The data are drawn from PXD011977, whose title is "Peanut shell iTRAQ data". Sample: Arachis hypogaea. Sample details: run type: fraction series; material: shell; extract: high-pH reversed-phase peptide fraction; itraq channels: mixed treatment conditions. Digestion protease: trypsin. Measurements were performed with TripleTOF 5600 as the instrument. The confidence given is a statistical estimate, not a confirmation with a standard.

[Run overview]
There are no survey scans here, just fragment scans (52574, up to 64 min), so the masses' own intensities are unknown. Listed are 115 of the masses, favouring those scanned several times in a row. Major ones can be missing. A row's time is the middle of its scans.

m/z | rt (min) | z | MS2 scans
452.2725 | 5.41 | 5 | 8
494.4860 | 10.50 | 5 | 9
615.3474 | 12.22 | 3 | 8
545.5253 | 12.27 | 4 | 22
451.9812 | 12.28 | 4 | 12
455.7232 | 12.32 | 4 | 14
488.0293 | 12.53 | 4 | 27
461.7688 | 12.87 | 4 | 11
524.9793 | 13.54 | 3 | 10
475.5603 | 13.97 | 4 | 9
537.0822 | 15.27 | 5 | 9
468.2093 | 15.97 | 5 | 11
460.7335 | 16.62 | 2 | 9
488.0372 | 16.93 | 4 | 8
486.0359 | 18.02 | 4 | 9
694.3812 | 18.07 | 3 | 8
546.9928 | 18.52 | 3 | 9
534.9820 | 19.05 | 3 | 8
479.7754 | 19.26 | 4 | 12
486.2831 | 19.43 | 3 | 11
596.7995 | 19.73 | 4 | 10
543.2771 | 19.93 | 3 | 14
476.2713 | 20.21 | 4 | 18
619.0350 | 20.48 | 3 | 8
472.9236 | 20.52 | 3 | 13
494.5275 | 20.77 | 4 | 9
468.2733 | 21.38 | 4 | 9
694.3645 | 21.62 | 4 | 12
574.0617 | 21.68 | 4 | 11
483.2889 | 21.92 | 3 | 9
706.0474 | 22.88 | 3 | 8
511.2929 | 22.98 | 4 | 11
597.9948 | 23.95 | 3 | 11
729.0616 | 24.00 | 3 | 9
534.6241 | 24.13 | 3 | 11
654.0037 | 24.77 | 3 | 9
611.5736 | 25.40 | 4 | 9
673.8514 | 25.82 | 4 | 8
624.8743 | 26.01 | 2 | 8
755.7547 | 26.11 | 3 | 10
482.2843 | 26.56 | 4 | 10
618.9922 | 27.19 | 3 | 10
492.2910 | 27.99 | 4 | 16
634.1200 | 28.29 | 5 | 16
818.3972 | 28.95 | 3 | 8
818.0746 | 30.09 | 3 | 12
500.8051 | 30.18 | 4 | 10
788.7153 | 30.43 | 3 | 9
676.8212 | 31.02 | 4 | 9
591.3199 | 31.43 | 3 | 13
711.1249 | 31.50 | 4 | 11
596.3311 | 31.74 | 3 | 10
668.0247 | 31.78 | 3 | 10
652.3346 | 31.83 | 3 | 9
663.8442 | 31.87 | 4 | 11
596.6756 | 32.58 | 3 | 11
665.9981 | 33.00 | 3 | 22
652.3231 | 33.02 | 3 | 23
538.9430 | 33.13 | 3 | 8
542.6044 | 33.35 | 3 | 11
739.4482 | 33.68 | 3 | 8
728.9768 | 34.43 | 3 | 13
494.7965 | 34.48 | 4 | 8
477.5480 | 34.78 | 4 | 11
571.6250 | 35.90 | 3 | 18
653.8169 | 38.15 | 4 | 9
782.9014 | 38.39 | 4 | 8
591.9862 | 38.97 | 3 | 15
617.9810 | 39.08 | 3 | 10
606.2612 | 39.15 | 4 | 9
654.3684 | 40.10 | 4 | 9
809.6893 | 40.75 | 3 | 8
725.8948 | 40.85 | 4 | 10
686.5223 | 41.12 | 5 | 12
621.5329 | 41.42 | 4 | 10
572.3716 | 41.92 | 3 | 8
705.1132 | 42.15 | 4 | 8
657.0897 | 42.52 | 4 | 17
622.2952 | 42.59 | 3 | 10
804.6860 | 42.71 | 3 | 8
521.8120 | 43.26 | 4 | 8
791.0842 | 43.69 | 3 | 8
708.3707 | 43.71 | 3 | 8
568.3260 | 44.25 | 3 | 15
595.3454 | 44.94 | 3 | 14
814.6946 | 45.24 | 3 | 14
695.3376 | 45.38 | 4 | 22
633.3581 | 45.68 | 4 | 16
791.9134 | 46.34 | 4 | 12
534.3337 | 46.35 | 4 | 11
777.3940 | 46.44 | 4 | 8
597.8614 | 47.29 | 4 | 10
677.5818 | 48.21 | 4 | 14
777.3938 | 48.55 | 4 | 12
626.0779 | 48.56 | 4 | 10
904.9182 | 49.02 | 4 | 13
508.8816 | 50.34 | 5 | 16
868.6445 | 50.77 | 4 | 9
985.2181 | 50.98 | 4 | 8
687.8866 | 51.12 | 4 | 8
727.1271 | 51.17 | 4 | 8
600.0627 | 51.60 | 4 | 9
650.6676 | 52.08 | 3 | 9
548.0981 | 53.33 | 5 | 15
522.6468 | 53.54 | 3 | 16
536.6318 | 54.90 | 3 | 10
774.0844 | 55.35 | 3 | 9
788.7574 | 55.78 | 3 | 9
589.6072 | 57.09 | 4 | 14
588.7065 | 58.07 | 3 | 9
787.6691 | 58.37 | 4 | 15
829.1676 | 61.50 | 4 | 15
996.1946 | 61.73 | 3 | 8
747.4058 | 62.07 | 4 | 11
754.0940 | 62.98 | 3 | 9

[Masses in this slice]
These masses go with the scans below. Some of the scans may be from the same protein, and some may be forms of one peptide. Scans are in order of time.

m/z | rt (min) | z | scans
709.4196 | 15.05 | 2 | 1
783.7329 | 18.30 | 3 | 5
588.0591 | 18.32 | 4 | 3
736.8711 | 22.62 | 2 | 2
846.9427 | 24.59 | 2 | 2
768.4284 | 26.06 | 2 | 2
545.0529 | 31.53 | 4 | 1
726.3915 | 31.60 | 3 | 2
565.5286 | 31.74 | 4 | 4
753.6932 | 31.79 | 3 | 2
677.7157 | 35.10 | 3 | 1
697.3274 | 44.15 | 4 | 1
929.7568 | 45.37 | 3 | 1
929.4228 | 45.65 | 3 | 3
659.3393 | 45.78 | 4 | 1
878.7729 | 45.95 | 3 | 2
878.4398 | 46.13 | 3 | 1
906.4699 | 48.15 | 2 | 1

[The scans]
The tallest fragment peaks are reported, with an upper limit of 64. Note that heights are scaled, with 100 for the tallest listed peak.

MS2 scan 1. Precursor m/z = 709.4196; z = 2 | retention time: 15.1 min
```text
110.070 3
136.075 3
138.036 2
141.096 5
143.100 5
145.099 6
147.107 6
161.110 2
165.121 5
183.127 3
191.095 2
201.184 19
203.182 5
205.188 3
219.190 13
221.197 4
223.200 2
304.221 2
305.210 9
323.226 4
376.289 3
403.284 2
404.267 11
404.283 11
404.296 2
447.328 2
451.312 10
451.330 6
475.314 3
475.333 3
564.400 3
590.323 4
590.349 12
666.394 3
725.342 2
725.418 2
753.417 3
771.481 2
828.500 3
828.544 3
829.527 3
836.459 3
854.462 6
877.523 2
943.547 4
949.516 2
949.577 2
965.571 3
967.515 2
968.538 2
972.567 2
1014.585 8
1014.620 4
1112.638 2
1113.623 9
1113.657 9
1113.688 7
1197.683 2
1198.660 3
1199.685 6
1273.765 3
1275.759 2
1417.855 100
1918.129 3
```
Peak annotations:
- 451.312: y1+ +K[+304.2054]
- 564.400: y2+ +L
- 828.500: y4+ +YT
- 943.547: y5+ +D
- 1014.585: y6+ +A
- 404.283: b1+ +[+304.2054]-V
- 475.314: b2+ +A
- 590.349: b3+ +D
- 753.417: b4+ +Y
- 854.462: b5+ +T
- 836.459: b5-H2O+
- 949.516: b6-H2O+
- 376.289: a1+
- 447.328: a2+
- 725.418: a4+
- 1417.855: parent+
- 136.075: immonium Y
Proposed peptides:
  [+304.2054]-VADYTLK[+304.2054], almost certain
Source protein: Fructose-bisphosphate aldolase (Ahy_A03g016352, A0A445E365)

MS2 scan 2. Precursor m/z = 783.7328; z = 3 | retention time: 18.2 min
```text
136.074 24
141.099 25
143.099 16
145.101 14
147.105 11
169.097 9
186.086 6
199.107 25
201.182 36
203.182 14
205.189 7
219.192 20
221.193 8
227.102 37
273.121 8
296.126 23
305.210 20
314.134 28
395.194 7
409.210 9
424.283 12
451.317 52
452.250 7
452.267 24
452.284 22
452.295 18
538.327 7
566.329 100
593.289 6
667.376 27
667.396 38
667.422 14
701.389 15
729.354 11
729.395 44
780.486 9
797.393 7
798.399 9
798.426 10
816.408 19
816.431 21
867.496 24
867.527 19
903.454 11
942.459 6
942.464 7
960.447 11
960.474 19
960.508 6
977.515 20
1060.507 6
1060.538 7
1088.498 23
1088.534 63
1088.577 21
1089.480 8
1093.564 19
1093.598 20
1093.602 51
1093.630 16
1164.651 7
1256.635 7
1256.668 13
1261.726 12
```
Peak annotations:
- 451.317: y1+ +K[+304.2054]
- 667.396: y3+ +TD
- 780.486: y4+ +I
- 867.496: y5+ +S
- 1093.602: y7+ +PE
- 1164.651: y8+ +A
- 452.284: b1+ +[+304.2054]-F
- 566.329: b2+ +N
- 729.395: b3+ +Y
- 816.431: b4+ +S
- 903.454: b5+ +S
- 960.474: b6+ +G
- 1088.534: b7+ +Q
- 1256.635: b9+ +PA
- 798.399: b4-H2O+
- 942.464: b6-H2O+
- 424.283: a1+
- 538.327: a2+
- 701.389: a3+
- 1060.538: a7+
- 169.097: internal-PA
- 186.086: internal-GQ
- 199.107: internal-PE-CO
- 227.102: internal-PE
- 273.121: internal-SGQ
- 296.126: internal-PES-H2O
- 314.134: internal-PES
- 395.194: internal-PAPE
- 136.074: immonium Y
Proposed peptides:
  [+304.2054]-FNYSSGQPAPESITDK[+304.2054], almost certain
Source protein: phosphoglucomutase (alpha-D-glucose-1,6-bisphosphate-dependent) (DS421_19g675230, A0A6B9VF09)

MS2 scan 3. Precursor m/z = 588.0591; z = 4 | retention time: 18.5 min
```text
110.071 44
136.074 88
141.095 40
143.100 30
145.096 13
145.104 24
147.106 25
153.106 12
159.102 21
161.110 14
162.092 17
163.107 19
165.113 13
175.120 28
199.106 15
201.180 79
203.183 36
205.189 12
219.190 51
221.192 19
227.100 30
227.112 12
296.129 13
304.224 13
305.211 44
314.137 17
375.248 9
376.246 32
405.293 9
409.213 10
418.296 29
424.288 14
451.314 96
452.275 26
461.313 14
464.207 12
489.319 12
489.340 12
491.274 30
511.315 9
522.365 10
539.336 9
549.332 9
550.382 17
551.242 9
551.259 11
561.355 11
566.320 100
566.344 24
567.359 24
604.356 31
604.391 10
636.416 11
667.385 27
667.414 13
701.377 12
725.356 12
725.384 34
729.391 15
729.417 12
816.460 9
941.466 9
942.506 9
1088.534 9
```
Same neutral mass as scan 2, at another charge and at about the same time. Recurring here: that scan's b1+, b2+, b3+, b7+, y1+ and y3+.
Peak annotations:
- 451.314: y1+ +K[+304.2054]
- 566.344: y2+ +D
- 667.385: y3+ +T
- 452.275: b1+ +[+304.2054]-F
- 566.320: b2+ +N
- 729.391: b3+ +Y
- 1088.534: b7+
- 424.288: a1+
- 701.377: a3+
- 136.074: immonium Y
- 305.211: whole tag
Proposed peptides:
  [+304.2054]-FNYSSGQPAPESITDK[+304.2054], highly likely
Source protein: phosphoglucomutase (alpha-D-glucose-1,6-bisphosphate-dependent) (DS421_19g675230, A0A6B9VF09)

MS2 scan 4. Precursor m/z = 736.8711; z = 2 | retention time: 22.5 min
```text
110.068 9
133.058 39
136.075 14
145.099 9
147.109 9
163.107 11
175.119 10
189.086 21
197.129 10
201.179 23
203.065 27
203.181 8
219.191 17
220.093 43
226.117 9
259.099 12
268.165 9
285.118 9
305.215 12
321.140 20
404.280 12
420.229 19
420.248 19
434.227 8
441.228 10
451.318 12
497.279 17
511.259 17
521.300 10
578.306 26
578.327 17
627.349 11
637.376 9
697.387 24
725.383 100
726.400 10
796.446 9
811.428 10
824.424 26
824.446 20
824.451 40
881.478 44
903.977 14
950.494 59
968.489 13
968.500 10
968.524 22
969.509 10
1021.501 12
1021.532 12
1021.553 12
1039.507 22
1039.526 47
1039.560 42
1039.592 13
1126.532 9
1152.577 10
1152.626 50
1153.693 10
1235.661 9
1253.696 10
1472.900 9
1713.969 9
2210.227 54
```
Peak annotations:
- 220.093: y2+ +SN
- 321.140: y3+ +T
- 434.227: y4+ +L
- 420.248: b1+ +[+304.2054]-D
- 578.306: b3+ +TG
- 725.383: b4+ +F
- 824.446: b5+ +V
- 881.478: b6+ +G
- 968.500: b7+ +S
- 1039.526: b8+ +A
- 1152.626: b9+ +L
- 203.065: y2-NH3+
- 950.494: b7-H2O+
- 1021.532: b8-H2O+
- 1235.661: b10-H2O+
- 697.387: a4+
- 796.446: a5+
- 305.215: whole tag
- 969.509: b7+ isotope
Proposed peptides:
  [+304.2054]-DTGFVGSALTSN, almost certain
Source protein: Methanethiol oxidase (Ahy_B04g069106, A0A444ZBQ0)

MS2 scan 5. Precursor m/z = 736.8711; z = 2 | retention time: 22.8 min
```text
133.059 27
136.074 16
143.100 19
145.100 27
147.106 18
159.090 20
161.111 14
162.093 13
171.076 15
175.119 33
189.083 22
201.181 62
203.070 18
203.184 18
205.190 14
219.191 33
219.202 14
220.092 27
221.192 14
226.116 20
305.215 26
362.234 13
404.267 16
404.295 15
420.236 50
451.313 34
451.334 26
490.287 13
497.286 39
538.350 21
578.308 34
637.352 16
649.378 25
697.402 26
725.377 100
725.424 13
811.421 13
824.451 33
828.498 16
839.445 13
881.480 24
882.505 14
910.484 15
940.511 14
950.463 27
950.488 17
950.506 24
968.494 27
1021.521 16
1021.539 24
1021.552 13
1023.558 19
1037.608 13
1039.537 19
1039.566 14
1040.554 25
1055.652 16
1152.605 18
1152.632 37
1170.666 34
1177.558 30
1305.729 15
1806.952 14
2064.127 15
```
Same precursor as scan 4 and at about the same time. Shared peaks include that scan's b3+, b4+, b5+, b6+, b7+, b8+, b9+ and y2+.
Peak annotations:
- 133.059: y1+ +N
- 220.092: y2+ +S
- 420.236: b1+ +[+304.2054]-D
- 578.308: b3+ +TG
- 725.377: b4+ +F
- 824.451: b5+ +V
- 881.480: b6+ +G
- 968.494: b7+ +S
- 1039.537: b8+ +A
- 1152.632: b9+ +L
- 203.070: y2-NH3+
- 950.488: b7-H2O+
- 1021.521: b8-H2O+
- 305.215: whole tag
Proposed peptides:
  [+304.2054]-DTGFVGSALTSN, almost certain
Source protein: Methanethiol oxidase (Ahy_B04g069106, A0A444ZBQ0)

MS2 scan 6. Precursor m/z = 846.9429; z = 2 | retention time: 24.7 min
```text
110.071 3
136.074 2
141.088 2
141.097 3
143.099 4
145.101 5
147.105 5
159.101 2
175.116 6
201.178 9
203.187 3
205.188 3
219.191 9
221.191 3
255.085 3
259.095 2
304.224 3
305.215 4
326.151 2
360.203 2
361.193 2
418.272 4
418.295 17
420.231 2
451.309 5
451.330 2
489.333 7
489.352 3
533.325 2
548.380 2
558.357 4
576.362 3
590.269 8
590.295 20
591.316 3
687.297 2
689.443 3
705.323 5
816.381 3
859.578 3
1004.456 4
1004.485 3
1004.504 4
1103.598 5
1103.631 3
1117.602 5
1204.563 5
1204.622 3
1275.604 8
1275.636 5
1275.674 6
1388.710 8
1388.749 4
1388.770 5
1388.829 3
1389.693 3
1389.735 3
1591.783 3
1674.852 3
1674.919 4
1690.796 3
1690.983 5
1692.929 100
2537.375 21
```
Peak annotations:
- 175.116: y1+ +R
- 360.203: y3+ +AN
- 590.295: y5+ +TE
- 705.323: y6+ +N[+0.9840]
- 1004.456: y9+ +GLE
- 1204.563: y11+ +SI
- 1275.604: y12+ +A
- 418.295: b1+ +[+304.2054]-L
- 489.333: b2+ +A
- 576.362: b3+ +S
- 689.443: b4+ +I
- 1103.631: b8+
- 687.297: y6-H2O+
- 558.357: b3-H2O+
- 548.380: a3+
Proposed peptides:
  [+304.2054]-LASIGLEN[+0.9840]TEANR, almost certain
Source protein: Fructose-bisphosphate aldolase (Ahy_A03g016352, A0A445E365)

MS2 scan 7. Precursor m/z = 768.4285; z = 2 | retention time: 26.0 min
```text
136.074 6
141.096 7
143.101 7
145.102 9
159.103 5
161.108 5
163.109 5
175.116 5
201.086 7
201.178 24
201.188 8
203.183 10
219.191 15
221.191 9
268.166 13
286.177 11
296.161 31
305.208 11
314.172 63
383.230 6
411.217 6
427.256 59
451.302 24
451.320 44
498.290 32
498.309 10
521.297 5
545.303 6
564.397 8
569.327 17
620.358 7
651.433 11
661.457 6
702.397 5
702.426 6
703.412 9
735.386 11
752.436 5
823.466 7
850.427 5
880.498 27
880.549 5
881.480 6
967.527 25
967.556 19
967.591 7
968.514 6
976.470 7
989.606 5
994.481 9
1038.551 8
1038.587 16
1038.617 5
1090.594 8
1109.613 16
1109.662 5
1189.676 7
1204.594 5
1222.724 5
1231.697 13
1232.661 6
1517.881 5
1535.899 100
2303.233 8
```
Peak annotations:
- 451.320: y1+ +K[+304.2054]
- 651.433: y3+ +TV
- 880.498: y6+ +GGD
- 967.527: y7+ +S
- 1038.587: y8+ +A
- 1109.613: y9+ +A
- 201.086: b2+ +[+42.0106]-AS
- 314.172: b3+ +L
- 427.256: b4+ +L
- 498.290: b5+ +A
- 569.327: b6+ +A
- 296.161: b3-H2O+
- 286.177: a3+
Proposed peptides:
  [+42.0106]-ASLLAASGGDTVK[+304.2054], almost certain
Source protein: Uncharacterized protein (Ahy_B07g087796, A0A444YCZ7)

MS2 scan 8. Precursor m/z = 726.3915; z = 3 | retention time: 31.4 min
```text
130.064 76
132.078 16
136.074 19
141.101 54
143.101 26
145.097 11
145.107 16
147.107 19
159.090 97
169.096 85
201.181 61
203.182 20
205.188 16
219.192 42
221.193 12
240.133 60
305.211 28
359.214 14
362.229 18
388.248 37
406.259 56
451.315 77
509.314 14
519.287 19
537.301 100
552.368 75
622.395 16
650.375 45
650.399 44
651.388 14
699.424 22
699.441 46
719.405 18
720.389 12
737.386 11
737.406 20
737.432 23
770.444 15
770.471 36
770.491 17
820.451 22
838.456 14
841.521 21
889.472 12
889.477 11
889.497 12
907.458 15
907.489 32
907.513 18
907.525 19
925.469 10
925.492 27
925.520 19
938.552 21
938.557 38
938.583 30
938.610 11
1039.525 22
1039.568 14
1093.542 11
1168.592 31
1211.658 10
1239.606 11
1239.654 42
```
Peak annotations:
- 451.315: y1+ +K[+304.2054]
- 552.368: y2+ +T
- 699.441: y3+ +F
- 770.471: y4+ +A
- 841.521: y5+ +A
- 938.557: y6+ +P
- 406.259: b1+ +[+304.2054]-T
- 537.301: b2+ +M
- 650.375: b3+ +I
- 737.406: b4+ +S
- 838.456: b5+ +T
- 925.492: b6+ +S
- 1168.592: b8+ +WG
- 1239.654: b9+ +A
- 519.287: b2-H2O+
- 719.405: b4-H2O+
- 820.451: b5-H2O+
- 907.489: b6-H2O+
- 509.314: a2+
- 622.395: a3+
- 720.389: parent-H2O+++
- 141.101: internal-AP-CO
- 169.096: internal-AP
- 240.133: internal-APA
- 159.090: immonium W
- 305.211: whole tag
Proposed peptides:
  [+304.2054]-TMISTSWGAPAAFTK[+304.2054], almost certain
Source protein: Methanethiol oxidase (Ahy_B04g069106, A0A444ZBQ0)

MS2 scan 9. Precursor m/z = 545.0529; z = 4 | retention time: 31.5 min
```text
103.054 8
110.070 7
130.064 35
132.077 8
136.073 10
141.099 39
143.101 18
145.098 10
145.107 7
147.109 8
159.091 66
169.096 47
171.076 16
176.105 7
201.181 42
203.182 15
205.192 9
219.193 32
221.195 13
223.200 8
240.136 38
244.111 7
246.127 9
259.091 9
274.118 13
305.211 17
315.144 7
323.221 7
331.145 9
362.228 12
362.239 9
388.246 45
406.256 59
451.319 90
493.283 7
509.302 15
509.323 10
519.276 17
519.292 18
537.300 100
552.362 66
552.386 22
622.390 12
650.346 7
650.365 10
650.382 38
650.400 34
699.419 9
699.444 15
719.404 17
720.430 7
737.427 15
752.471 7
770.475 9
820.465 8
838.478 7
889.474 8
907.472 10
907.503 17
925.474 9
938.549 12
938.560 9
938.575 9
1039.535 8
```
The same neutral mass as scan 8, at another charge and at about the same time. Recurring here: scan 8's b1+, b2+, b3+, y1+, y2+, y3+, y4+ and y6+.
Peak annotations:
- 451.319: y1+ +K[+304.2054]
- 552.362: y2+ +T
- 699.444: y3+ +F
- 770.475: y4+ +A
- 938.560: y6+ +PA
- 406.256: b1+ +[+304.2054]-T
- 537.300: b2+ +M
- 650.382: b3+ +I
- 737.427: b4+ +S
- 838.478: b5+ +T
- 752.471: y4-H2O+
- 519.292: b2-H2O+
- 719.404: b4-H2O+
- 820.465: b5-H2O+
- 907.472: b6-H2O+
- 509.302: a2+
- 622.390: a3+
- 169.096: internal-AP
- 240.136: internal-APA
- 274.118: internal-SW
- 315.144: internal-WGA
- 159.091: immonium W
- 305.211: whole tag
Proposed peptides:
  [+304.2054]-TMISTSWGAPAAFTK[+304.2054], almost certain
Source protein: Methanethiol oxidase (Ahy_B04g069106, A0A444ZBQ0)

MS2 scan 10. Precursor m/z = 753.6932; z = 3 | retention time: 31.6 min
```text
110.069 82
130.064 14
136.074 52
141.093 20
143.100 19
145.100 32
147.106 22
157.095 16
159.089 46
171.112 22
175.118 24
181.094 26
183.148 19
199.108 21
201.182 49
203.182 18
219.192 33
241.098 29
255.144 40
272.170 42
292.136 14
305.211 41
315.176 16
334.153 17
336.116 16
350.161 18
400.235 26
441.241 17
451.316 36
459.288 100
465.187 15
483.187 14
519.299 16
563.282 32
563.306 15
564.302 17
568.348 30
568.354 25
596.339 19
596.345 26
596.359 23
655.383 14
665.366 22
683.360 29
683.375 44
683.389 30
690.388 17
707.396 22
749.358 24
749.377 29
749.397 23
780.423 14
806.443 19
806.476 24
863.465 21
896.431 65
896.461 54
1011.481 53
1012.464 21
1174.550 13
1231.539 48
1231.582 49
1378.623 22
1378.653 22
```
Peak annotations:
- 175.118: y1+ +R
- 272.170: y2+ +P
- 400.235: y3+ +Q
- 749.377: y5+ +WY
- 896.431: y6+ +F
- 1011.481: y7+ +D
- 1174.550: y8+ +Y
- 1231.539: y9+ +G
- 1378.623: y10+ +F
- 459.288: b2+ +[+304.2054]-PG
- 596.345: b3+ +H
- 683.375: b4+ +S
- 780.423: b5+ +P
- 441.241: b6++ +T
- 255.144: y2-NH3+
- 665.366: b4-H2O+
- 863.465: b6-H2O+
- 568.348: a3+
- 655.383: a4+
- 171.112: internal-PT-CO
- 199.108: internal-PT
- 334.153: internal-FW
- 336.116: internal-GYD
- 483.187: internal-FGYD
- 110.069: immonium H
- 136.074: immonium Y
- 159.089: immonium W
- 305.211: whole tag
Proposed peptides:
  [+304.2054]-PGHSPTFGYDFWYQPR, almost certain
Source protein: Methanethiol oxidase (Ahy_B04g069106, A0A444ZBQ0)

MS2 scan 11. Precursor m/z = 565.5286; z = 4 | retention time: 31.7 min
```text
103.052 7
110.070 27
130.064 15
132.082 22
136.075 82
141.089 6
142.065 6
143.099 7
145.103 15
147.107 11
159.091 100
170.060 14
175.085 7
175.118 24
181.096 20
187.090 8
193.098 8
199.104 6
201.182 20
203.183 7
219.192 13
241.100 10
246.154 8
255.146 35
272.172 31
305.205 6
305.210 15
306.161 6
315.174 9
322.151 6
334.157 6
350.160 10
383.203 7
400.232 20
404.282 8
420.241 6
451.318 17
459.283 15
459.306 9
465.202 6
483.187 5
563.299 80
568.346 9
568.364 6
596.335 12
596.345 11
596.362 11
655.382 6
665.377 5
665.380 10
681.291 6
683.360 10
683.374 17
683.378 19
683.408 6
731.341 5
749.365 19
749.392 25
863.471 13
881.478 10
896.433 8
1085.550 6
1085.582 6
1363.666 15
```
Same neutral mass as scan 10, in a different charge state and at about the same time. The peaks in common include that scan's b2+, b3+, b4+, y1+, y2+, y3+, y5+ and y6+.
Peak annotations:
- 175.118: y1+ +R
- 272.172: y2+ +P
- 400.232: y3+ +Q
- 563.299: y4+ +Y
- 749.365: y5+ +W
- 896.433: y6+ +F
- 459.283: b2+ +[+304.2054]-PG
- 596.345: b3+ +H
- 683.378: b4+ +S
- 881.478: b6+ +PT
- 1085.582: b8+ +FG
- 1363.666: b10+ +YD
- 255.146: y2-NH3+
- 383.203: y3-NH3+
- 681.291: y10-NH3++
- 731.341: y11-H2O++
- 665.377: b4-H2O+
- 863.471: b6-H2O+
- 568.346: a3+
- 655.382: a4+
- 306.161: internal-FW-CO
- 322.151: internal-HSP
- 334.157: internal-FW
- 483.187: internal-FGYD
- 110.070: immonium H
- 136.075: immonium Y
- 159.091: immonium W
- 305.210: whole tag
Proposed peptides:
  [+304.2054]-PGHSPTFGYDFWYQPR, almost certain
Source protein: Methanethiol oxidase (Ahy_B04g069106, A0A444ZBQ0)

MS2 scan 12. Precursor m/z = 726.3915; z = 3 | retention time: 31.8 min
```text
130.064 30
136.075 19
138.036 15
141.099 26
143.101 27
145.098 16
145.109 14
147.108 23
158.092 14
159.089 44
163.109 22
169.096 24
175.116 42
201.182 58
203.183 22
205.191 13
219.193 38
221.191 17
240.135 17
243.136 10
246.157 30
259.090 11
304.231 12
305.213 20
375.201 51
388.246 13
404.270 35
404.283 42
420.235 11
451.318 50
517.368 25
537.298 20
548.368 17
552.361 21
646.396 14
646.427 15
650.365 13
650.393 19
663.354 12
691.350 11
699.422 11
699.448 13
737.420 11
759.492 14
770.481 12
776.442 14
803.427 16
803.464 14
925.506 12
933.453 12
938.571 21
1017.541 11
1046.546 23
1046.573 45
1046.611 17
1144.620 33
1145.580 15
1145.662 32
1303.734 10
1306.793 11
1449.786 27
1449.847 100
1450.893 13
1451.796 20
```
The same precursor as scan 8 and at about the same time. Shared peaks include that scan's b2+, b4+, b6+, y1+, y2+, y4+ and y6+.
Peak annotations:
- 451.318: y1+ +K[+304.2054]
- 552.361: y2+ +T
- 699.422: y3+ +F
- 770.481: y4+ +A
- 938.571: y6+ +PA
- 537.298: b2+ +[+304.2054]-TM
- 650.393: b3+ +I
- 737.420: b4+ +S
- 925.506: b6+ +TS
- 159.089: immonium W
- 305.213: whole tag
Proposed peptides:
  [+304.2054]-TMISTSWGAPAAFTK[+304.2054], almost certain
Source protein: Methanethiol oxidase (Ahy_B04g069106, A0A444ZBQ0)

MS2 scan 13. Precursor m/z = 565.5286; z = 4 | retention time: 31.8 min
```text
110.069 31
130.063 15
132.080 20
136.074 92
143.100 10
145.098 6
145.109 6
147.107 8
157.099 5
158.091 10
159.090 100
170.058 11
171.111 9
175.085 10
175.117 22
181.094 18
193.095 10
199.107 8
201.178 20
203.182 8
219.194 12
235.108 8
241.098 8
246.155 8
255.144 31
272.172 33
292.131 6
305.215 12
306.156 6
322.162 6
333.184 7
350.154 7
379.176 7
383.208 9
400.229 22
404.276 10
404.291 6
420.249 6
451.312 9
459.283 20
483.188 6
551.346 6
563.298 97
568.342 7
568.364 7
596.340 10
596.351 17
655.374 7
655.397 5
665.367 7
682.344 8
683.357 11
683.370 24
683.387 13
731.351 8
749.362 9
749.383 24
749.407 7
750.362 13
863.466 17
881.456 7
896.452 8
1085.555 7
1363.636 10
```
Same precursor as scan 11 and at about the same time. Shared peaks include that scan's b3+, b4+, b10+, y1+, y2+, y3+, y4+ and y6+.
Peak annotations:
- 175.117: y1+ +R
- 272.172: y2+ +P
- 400.229: y3+ +Q
- 563.298: y4+ +Y
- 749.383: y5+ +W
- 896.452: y6+ +F
- 459.283: b2+ +[+304.2054]-PG
- 596.351: b3+ +H
- 683.370: b4+ +S
- 1085.555: b8+
- 1363.636: b10+ +YD
- 682.344: b10++
- 158.091: y1-NH3+
- 255.144: y2-NH3+
- 383.208: y3-NH3+
- 665.367: b4-H2O+
- 333.184: b4-H2O++
- 863.466: b6-H2O+
- 568.342: a3+
- 171.111: internal-PT-CO
- 199.107: internal-PT
- 292.131: internal-YQ
- 483.188: internal-FGYD
- 110.069: immonium H
- 136.074: immonium Y
- 159.090: immonium W
- 305.215: whole tag
Proposed peptides:
  [+304.2054]-PGHSPTFGYDFWYQPR, almost certain
Source protein: Methanethiol oxidase (Ahy_B04g069106, A0A444ZBQ0)

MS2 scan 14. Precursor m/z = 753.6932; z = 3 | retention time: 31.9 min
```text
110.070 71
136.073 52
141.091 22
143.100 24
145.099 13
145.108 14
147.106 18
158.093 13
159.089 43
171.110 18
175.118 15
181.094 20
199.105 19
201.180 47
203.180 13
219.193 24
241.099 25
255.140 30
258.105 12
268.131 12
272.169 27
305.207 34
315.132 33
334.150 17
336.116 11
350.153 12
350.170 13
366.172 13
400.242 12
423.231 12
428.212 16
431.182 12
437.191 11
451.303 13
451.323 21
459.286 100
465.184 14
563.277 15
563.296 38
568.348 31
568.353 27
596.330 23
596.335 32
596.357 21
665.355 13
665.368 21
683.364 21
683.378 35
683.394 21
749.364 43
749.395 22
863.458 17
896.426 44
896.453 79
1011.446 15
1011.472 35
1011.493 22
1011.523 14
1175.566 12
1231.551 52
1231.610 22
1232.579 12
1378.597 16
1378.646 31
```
The same precursor as scan 10 and at about the same time. Recurring here: that scan's b3+, b4+, y1+, y2+, y5+, y7+, y9+ and y10+.
Peak annotations:
- 175.118: y1+ +R
- 272.169: y2+ +P
- 563.296: y4+ +YQ
- 749.364: y5+ +W
- 896.453: y6+ +F
- 1011.472: y7+ +D
- 1231.551: y9+ +GY
- 1378.646: y10+ +F
- 459.286: b2+ +[+304.2054]-PG
- 596.335: b3+ +H
- 683.378: b4+ +S
- 158.093: y1-NH3+
- 665.368: b4-H2O+
- 863.458: b6-H2O+
- 568.353: a3+
- 199.105: internal-PT
- 336.116: internal-GYD
- 110.070: immonium H
- 136.073: immonium Y
Proposed peptides:
  [+304.2054]-PGHSPTFGYDFWYQPR, almost certain
Source protein: Methanethiol oxidase (Ahy_B04g069106, A0A444ZBQ0)

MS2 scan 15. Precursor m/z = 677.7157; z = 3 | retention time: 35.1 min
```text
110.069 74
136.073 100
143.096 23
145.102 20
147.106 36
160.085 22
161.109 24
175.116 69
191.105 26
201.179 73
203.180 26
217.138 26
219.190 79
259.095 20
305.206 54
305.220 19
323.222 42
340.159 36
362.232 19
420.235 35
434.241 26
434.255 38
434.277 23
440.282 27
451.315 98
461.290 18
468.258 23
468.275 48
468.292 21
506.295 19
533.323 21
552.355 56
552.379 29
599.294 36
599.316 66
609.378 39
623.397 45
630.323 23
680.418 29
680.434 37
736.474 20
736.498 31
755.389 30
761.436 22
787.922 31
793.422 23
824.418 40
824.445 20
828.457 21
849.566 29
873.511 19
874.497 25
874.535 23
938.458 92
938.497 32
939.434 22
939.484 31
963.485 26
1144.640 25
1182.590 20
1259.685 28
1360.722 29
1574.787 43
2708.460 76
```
Peak annotations:
- 451.315: y1+ +K[+304.2054]
- 552.355: y2+ +T
- 623.397: y3+ +A
- 736.498: y4+ +I
- 849.566: y5+ +I
- 468.275: b1+ +[+304.2054]-Y
- 599.316: b2+ +M
- 824.418: b4+ +PQ
- 938.458: b5+ +N
- 1182.590: b7+ +PF
- 440.282: a1+
- 340.159: internal-PQN
- 136.073: immonium Y
Proposed peptides:
  [+304.2054]-YMPQNPFIIATK[+304.2054], almost certain
Source protein: Histone-binding protein RBBP4-like N-terminal domain-containing protein (Ahy_A03g010403, A0A445DM15)

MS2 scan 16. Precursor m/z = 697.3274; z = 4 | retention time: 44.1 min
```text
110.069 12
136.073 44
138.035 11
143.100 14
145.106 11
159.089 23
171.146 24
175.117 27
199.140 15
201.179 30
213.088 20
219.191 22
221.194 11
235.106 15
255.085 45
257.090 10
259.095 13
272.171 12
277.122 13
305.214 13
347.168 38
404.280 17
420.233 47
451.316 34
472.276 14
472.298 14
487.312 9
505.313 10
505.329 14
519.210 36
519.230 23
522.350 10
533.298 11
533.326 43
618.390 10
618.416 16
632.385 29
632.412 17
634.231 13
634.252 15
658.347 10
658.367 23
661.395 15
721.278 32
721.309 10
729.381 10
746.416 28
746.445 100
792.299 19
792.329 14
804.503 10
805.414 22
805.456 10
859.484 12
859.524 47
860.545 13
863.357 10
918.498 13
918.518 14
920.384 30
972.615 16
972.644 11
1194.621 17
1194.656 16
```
Peak annotations:
- 175.117: y1+ +R
- 347.168: y3+ +GD
- 519.210: y5+ +GD
- 634.252: y6+ +D
- 721.278: y7+ +S
- 792.299: y8+ +A
- 863.357: y9+ +A
- 920.384: y10+ +G
- 420.233: b1+ +[+304.2054]-D
- 533.326: b2+ +L
- 632.385: b3+ +V
- 746.445: b4+ +N
- 859.524: b5+ +I
- 972.615: b6+ +L
- 505.329: a2+
- 213.088: internal-PD
- 136.073: immonium Y
- 305.214: whole tag
Proposed peptides:
  [+304.2054]-DLVNILYAEN[+0.9840]GPDFGAASDGDGDR, about even
  [+304.2054]-DLVNILYAENGPDFGAASDGDGDR picked at isotope +1, less likely
Source protein: phosphoglucomutase (alpha-D-glucose-1,6-bisphosphate-dependent) (DS421_19g675230, A0A6B9VF09)

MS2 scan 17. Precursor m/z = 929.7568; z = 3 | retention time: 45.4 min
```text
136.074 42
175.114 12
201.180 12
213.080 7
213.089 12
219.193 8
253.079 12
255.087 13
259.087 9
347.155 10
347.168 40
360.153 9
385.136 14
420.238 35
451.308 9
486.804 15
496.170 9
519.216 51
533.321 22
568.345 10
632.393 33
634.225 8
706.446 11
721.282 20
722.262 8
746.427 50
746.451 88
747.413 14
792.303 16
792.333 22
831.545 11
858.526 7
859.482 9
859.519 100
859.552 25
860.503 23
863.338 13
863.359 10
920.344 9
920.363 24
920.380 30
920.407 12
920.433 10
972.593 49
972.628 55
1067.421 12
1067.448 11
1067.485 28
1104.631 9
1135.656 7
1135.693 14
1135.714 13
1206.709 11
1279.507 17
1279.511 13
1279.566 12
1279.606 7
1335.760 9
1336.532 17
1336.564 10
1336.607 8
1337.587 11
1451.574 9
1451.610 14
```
Peak annotations:
- 347.168: y3+ +GDR
- 519.216: y5+ +GD
- 721.282: y7+ +SD
- 792.303: y8+ +A
- 863.359: y9+ +A
- 920.363: y10+ +G
- 1067.448: y11+ +F
- 1279.511: y13+ +PD
- 1336.532: y14+ +G
- 1451.574: y15+ +N[+0.9840]
- 420.238: b1+ +[+304.2054]-D
- 533.321: b2+ +L
- 632.393: b3+ +V
- 746.427: b4+ +N
- 859.519: b5+ +I
- 972.593: b6+ +L
- 1135.656: b7+ +Y
- 1206.709: b8+ +A
- 1335.760: b9+ +E
- 213.089: internal-PD
- 360.153: internal-PDF
- 385.136: internal-N[+0.9840]GPD
- 136.074: immonium Y
Proposed peptides:
  [+304.2054]-DLVNILYAEN[+0.9840]GPDFGAASDGDGDR picked at isotope +1, highly likely
Source protein: phosphoglucomutase (alpha-D-glucose-1,6-bisphosphate-dependent) (DS421_19g675230, A0A6B9VF09)

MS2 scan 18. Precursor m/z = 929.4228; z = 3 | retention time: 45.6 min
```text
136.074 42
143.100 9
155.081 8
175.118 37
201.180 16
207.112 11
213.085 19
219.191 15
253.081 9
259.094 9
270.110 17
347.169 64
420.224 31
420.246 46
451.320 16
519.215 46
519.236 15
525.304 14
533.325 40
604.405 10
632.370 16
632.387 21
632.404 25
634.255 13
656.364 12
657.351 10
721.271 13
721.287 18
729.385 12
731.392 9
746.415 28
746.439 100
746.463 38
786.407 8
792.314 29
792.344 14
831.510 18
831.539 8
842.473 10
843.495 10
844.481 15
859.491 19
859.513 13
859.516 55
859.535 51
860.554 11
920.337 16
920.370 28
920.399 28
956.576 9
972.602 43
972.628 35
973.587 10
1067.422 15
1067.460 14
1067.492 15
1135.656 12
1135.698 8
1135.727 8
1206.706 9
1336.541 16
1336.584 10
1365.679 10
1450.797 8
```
Peak annotations:
- 175.118: y1+ +R
- 347.169: y3+ +GN[+0.9840]
- 519.215: y5+ +GD
- 634.255: y6+ +D
- 721.271: y7+ +S
- 792.314: y8+ +A
- 920.370: y10+ +GA
- 1067.422: y11+ +F
- 1336.541: y14+ +GPD
- 420.246: b1+ +[+304.2054]-D
- 533.325: b2+ +L
- 632.387: b3+ +V
- 746.439: b4+ +N
- 859.516: b5+ +I
- 972.602: b6+ +L
- 1135.656: b7+ +Y
- 1206.706: b8+ +A
- 1450.797: b10+ +EN[+0.9840]
- 604.405: a3+
- 155.081: internal-GP
- 213.085: internal-PD
- 270.110: internal-N[+0.9840]GP
- 136.074: immonium Y
Proposed peptides:
  [+304.2054]-DLVNILYAEN[+0.9840]GPDFGAASDGDGN[+0.9840]R, highly likely
Source protein: a variant or close relative of phosphoglucomutase (alpha-D-glucose-1,6-bisphosphate-dependent) (DS421_19g675230, A0A6B9VF09)

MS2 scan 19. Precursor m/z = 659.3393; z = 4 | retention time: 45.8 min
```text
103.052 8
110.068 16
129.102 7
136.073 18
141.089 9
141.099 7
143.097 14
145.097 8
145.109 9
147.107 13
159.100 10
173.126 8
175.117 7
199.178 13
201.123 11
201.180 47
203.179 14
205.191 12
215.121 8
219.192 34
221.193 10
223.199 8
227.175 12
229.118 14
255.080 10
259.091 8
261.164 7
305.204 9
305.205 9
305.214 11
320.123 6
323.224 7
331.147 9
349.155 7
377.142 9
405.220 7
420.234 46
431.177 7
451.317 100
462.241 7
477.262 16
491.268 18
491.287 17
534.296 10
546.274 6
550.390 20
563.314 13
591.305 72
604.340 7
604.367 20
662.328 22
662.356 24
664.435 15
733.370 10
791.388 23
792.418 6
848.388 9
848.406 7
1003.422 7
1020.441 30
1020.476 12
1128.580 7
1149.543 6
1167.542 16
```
Peak annotations:
- 451.317: y1+ +K[+304.2054]
- 550.390: y2+ +V
- 664.435: y3+ +N
- 1128.580: y7+
- 420.234: b1+ +[+304.2054]-D
- 477.262: b2+ +G
- 591.305: b3+ +N
- 662.328: b4+ +A
- 791.388: b5+ +E
- 848.406: b6+ +G
- 1020.441: b8+ +N[+0.9840]G
- 1167.542: b9+ +F
- 1003.422: b8-NH3+
- 563.314: a3+
- 201.123: internal-LD-CO
- 227.175: internal-LL
- 229.118: internal-LD
- 320.123: internal-N[+0.9840]GF
- 431.177: internal-LDSD
- 305.214: whole tag
Proposed peptides:
  [+304.2054]-DGNAEGN[+0.9840]GFLLLDSDFNVK[+304.2054], highly likely
Source protein: Methanethiol oxidase (Ahy_B04g069106, A0A444ZBQ0)

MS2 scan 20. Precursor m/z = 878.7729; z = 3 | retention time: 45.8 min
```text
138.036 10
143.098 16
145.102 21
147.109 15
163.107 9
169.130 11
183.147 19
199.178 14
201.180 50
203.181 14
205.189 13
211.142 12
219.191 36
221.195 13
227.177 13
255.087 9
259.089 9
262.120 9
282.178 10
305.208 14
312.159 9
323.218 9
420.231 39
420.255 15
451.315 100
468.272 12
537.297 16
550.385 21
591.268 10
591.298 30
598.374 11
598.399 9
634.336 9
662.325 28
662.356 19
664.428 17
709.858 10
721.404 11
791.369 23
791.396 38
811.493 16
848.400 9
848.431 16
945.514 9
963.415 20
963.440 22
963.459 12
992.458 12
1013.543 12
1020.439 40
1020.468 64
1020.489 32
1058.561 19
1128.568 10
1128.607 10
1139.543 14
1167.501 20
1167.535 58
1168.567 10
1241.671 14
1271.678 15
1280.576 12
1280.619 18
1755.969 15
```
Same neutral mass as scan 19, in a different charge state and at about the same time. Recurring here: that scan's b3+, b5+, b6+, b9+, y1+, y2+, y3+ and y7+.
Peak annotations:
- 451.315: y1+ +K[+304.2054]
- 550.385: y2+ +V
- 664.428: y3+ +N
- 811.493: y4+ +F
- 1013.543: y6+ +SD
- 1128.568: y7+ +D
- 1241.671: y8+ +L
- 591.298: b3+ +[+304.2054]-DGN
- 791.396: b5+ +AE
- 848.400: b6+ +G
- 963.440: b7+ +N[+0.9840]
- 1020.468: b8+ +G
- 1167.535: b9+ +F
- 1280.619: b10+ +L
- 992.458: a8+
Proposed peptides:
  [+304.2054]-DGNAEGN[+0.9840]GFLLLDSDFNVK[+304.2054], almost certain
Source protein: Methanethiol oxidase (Ahy_B04g069106, A0A444ZBQ0)

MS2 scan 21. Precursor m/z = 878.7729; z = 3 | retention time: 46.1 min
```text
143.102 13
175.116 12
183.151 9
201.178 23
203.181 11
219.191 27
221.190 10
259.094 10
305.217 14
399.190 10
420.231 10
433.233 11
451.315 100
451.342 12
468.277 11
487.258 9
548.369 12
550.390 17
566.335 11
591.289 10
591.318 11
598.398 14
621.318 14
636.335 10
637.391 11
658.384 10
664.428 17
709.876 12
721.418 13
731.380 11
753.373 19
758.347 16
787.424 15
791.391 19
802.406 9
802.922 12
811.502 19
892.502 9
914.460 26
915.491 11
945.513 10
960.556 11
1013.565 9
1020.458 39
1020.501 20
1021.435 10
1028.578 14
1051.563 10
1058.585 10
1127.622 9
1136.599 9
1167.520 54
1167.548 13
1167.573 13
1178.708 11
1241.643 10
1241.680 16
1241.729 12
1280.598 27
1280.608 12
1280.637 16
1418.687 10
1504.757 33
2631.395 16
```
The same precursor as scan 20 and at about the same time. The peaks in common include scan 20's b9+, b10+, y1+, y2+, y3+, y4+, y6+ and y8+.
Peak annotations:
- 451.315: y1+ +K[+304.2054]
- 550.390: y2+ +V
- 664.428: y3+ +N
- 811.502: y4+ +F
- 1013.565: y6+ +SD
- 1241.680: y8+ +LD
- 791.391: b5+
- 1020.458: b8+ +GN[+0.9840]G
- 1167.520: b9+ +F
- 1280.608: b10+ +L
Proposed peptides:
  [+304.2054]-DGNAEGN[+0.9840]GFLLLDSDFNVK[+304.2054], highly likely
Source protein: Methanethiol oxidase (Ahy_B04g069106, A0A444ZBQ0)

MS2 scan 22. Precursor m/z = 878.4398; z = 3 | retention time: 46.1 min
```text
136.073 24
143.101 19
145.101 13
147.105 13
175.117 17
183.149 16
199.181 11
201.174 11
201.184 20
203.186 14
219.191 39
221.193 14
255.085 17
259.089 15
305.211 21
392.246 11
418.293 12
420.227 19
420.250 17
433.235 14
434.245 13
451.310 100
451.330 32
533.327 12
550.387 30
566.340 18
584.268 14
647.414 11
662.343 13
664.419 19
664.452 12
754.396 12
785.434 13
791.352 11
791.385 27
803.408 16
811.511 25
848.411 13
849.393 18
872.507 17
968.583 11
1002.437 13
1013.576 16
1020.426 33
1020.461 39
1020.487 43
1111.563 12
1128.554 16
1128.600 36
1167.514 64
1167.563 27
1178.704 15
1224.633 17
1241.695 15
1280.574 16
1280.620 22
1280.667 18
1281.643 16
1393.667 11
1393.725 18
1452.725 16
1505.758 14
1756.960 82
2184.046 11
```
Relative to scan 20, the neutral mass is about 1.00 Da lighter. The peaks in common include that scan's b5+, b6+, y1+, y2+, y3+ and y4+.
Peak annotations:
- 451.310: y1+ +K[+304.2054]
- 550.387: y2+ +V
- 664.419: y3+ +N
- 811.511: y4+ +F
- 1013.576: y6+ +SD
- 1128.600: y7+ +D
- 662.343: b4+
- 791.385: b5+ +E
- 848.411: b6+ +G
- 647.414: y3-NH3+
- 1111.563: y7-NH3+
- 1224.633: y8-NH3+
- 1002.437: b8-NH3+
- 392.246: a1+
- 305.211: whole tag
Proposed peptides:
  [+304.2054]-DGNAEGNGFLLLDSDFNVK[+304.2054], almost certain
Source protein: Methanethiol oxidase (Ahy_B04g069106, A0A444ZBQ0)

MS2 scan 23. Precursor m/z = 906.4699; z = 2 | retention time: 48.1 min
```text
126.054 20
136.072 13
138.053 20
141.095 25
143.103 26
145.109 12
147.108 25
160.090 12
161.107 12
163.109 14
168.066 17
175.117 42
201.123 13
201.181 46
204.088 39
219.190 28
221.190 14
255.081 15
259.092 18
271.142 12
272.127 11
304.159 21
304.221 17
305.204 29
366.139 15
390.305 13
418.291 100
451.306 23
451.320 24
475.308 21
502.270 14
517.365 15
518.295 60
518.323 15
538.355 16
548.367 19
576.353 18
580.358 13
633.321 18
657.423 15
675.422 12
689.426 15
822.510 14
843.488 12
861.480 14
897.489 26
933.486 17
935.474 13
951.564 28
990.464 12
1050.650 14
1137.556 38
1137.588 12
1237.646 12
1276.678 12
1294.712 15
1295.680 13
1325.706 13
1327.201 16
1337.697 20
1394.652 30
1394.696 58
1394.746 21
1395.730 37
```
Peak annotations:
- 175.117: y1+ +R
- 304.159: y2+ +E
- 518.295: y4+ +TL
- 633.321: y5+ +D
- 990.464: y8+ +EVE
- 1137.556: y9+ +F
- 1394.696: y12+ +GTV
- 418.291: b1+ +[+304.2054]-L
- 675.422: b4+ +GTV
- 822.510: b5+ +F
- 951.564: b6+ +E
- 1395.730: b10+
- 657.423: b4-H2O+
- 1276.678: b9-H2O+
- 390.305: a1+
- 548.367: a3+
- 897.489: parent-H2O++
Proposed peptides:
  [+304.2054]-LGTVFEVEDTLER, almost certain
Source protein: Diphthine--ammonia ligase (Ahy_A06g029093, A0A445CSF3)

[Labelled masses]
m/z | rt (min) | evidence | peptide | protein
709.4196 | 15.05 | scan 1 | [+304.2054]-VADYTLK[+304.2054] | Fructose-bisphosphate aldolase (A0A445E365)
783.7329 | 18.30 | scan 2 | [+304.2054]-FNYSSGQPAPESITDK[+304.2054] | phosphoglucomutase (alpha-D-glucose-1,6-bisphosphate-dependent) (A0A6B9VF09)
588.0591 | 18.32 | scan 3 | [+304.2054]-FNYSSGQPAPESITDK[+304.2054] | phosphoglucomutase (alpha-D-glucose-1,6-bisphosphate-dependent) (A0A6B9VF09)
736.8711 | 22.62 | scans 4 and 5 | [+304.2054]-DTGFVGSALTSN | Methanethiol oxidase (A0A444ZBQ0)
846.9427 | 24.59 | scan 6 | [+304.2054]-LASIGLEN[+0.9840]TEANR | Fructose-bisphosphate aldolase (A0A445E365)
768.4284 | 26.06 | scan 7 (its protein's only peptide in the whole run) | [+42.0106]-ASLLAASGGDTVK[+304.2054] | Uncharacterized protein (A0A444YCZ7) (rests on one peptide)
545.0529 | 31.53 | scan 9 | [+304.2054]-TMISTSWGAPAAFTK[+304.2054] | Methanethiol oxidase (A0A444ZBQ0)
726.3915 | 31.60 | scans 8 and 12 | [+304.2054]-TMISTSWGAPAAFTK[+304.2054] | Methanethiol oxidase (A0A444ZBQ0)
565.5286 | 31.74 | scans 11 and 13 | [+304.2054]-PGHSPTFGYDFWYQPR | Methanethiol oxidase (A0A444ZBQ0)
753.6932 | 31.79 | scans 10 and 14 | [+304.2054]-PGHSPTFGYDFWYQPR | Methanethiol oxidase (A0A444ZBQ0)
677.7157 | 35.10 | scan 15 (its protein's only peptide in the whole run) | [+304.2054]-YMPQNPFIIATK[+304.2054] | Histone-binding protein RBBP4-like N-terminal domain-containing protein (A0A445DM15) (rests on one peptide)
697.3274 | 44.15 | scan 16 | [+304.2054]-DLVNILYAEN[+0.9840]GPDFGAASDGDGDR (uncertain) | phosphoglucomutase (alpha-D-glucose-1,6-bisphosphate-dependent) (A0A6B9VF09)
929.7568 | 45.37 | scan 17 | [+304.2054]-DLVNILYAEN[+0.9840]GPDFGAASDGDGDR picked at isotope +1 | phosphoglucomutase (alpha-D-glucose-1,6-bisphosphate-dependent) (A0A6B9VF09)
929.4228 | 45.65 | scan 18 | [+304.2054]-DLVNILYAEN[+0.9840]GPDFGAASDGDGN[+0.9840]R | a variant or close relative of phosphoglucomutase (alpha-D-glucose-1,6-bisphosphate-dependent) (A0A6B9VF09)
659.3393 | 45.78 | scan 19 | [+304.2054]-DGNAEGN[+0.9840]GFLLLDSDFNVK[+304.2054] | Methanethiol oxidase (A0A444ZBQ0)
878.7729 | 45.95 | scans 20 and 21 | [+304.2054]-DGNAEGN[+0.9840]GFLLLDSDFNVK[+304.2054] | Methanethiol oxidase (A0A444ZBQ0)
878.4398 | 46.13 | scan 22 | [+304.2054]-DGNAEGNGFLLLDSDFNVK[+304.2054] | Methanethiol oxidase (A0A444ZBQ0)
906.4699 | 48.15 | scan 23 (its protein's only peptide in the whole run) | [+304.2054]-LGTVFEVEDTLER | Diphthine--ammonia ligase (A0A445CSF3) (rests on one peptide)

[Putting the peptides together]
- Scans 1 and 6: 2 peptides of Fructose-bisphosphate aldolase (Ahy_A03g016352, A0A445E365). These scans cover residues 87-99 and 290-296 of its 402 residues.
- Scans 2, 3, 16, 17 and 18: 3 peptides of phosphoglucomutase (alpha-D-glucose-1,6-bisphosphate-dependent) (DS421_19g675230, A0A6B9VF09) or of its close relatives.
- Scans 4, 5, 8, 9, 10, 11, 12, 13, 14, 19, 20, 21 and 22: 4 peptides of Methanethiol oxidase (Ahy_B04g069106, A0A444ZBQ0). These scans cover residues 162-180, 186-201, 204-218 and 288-299 of its 498 residues.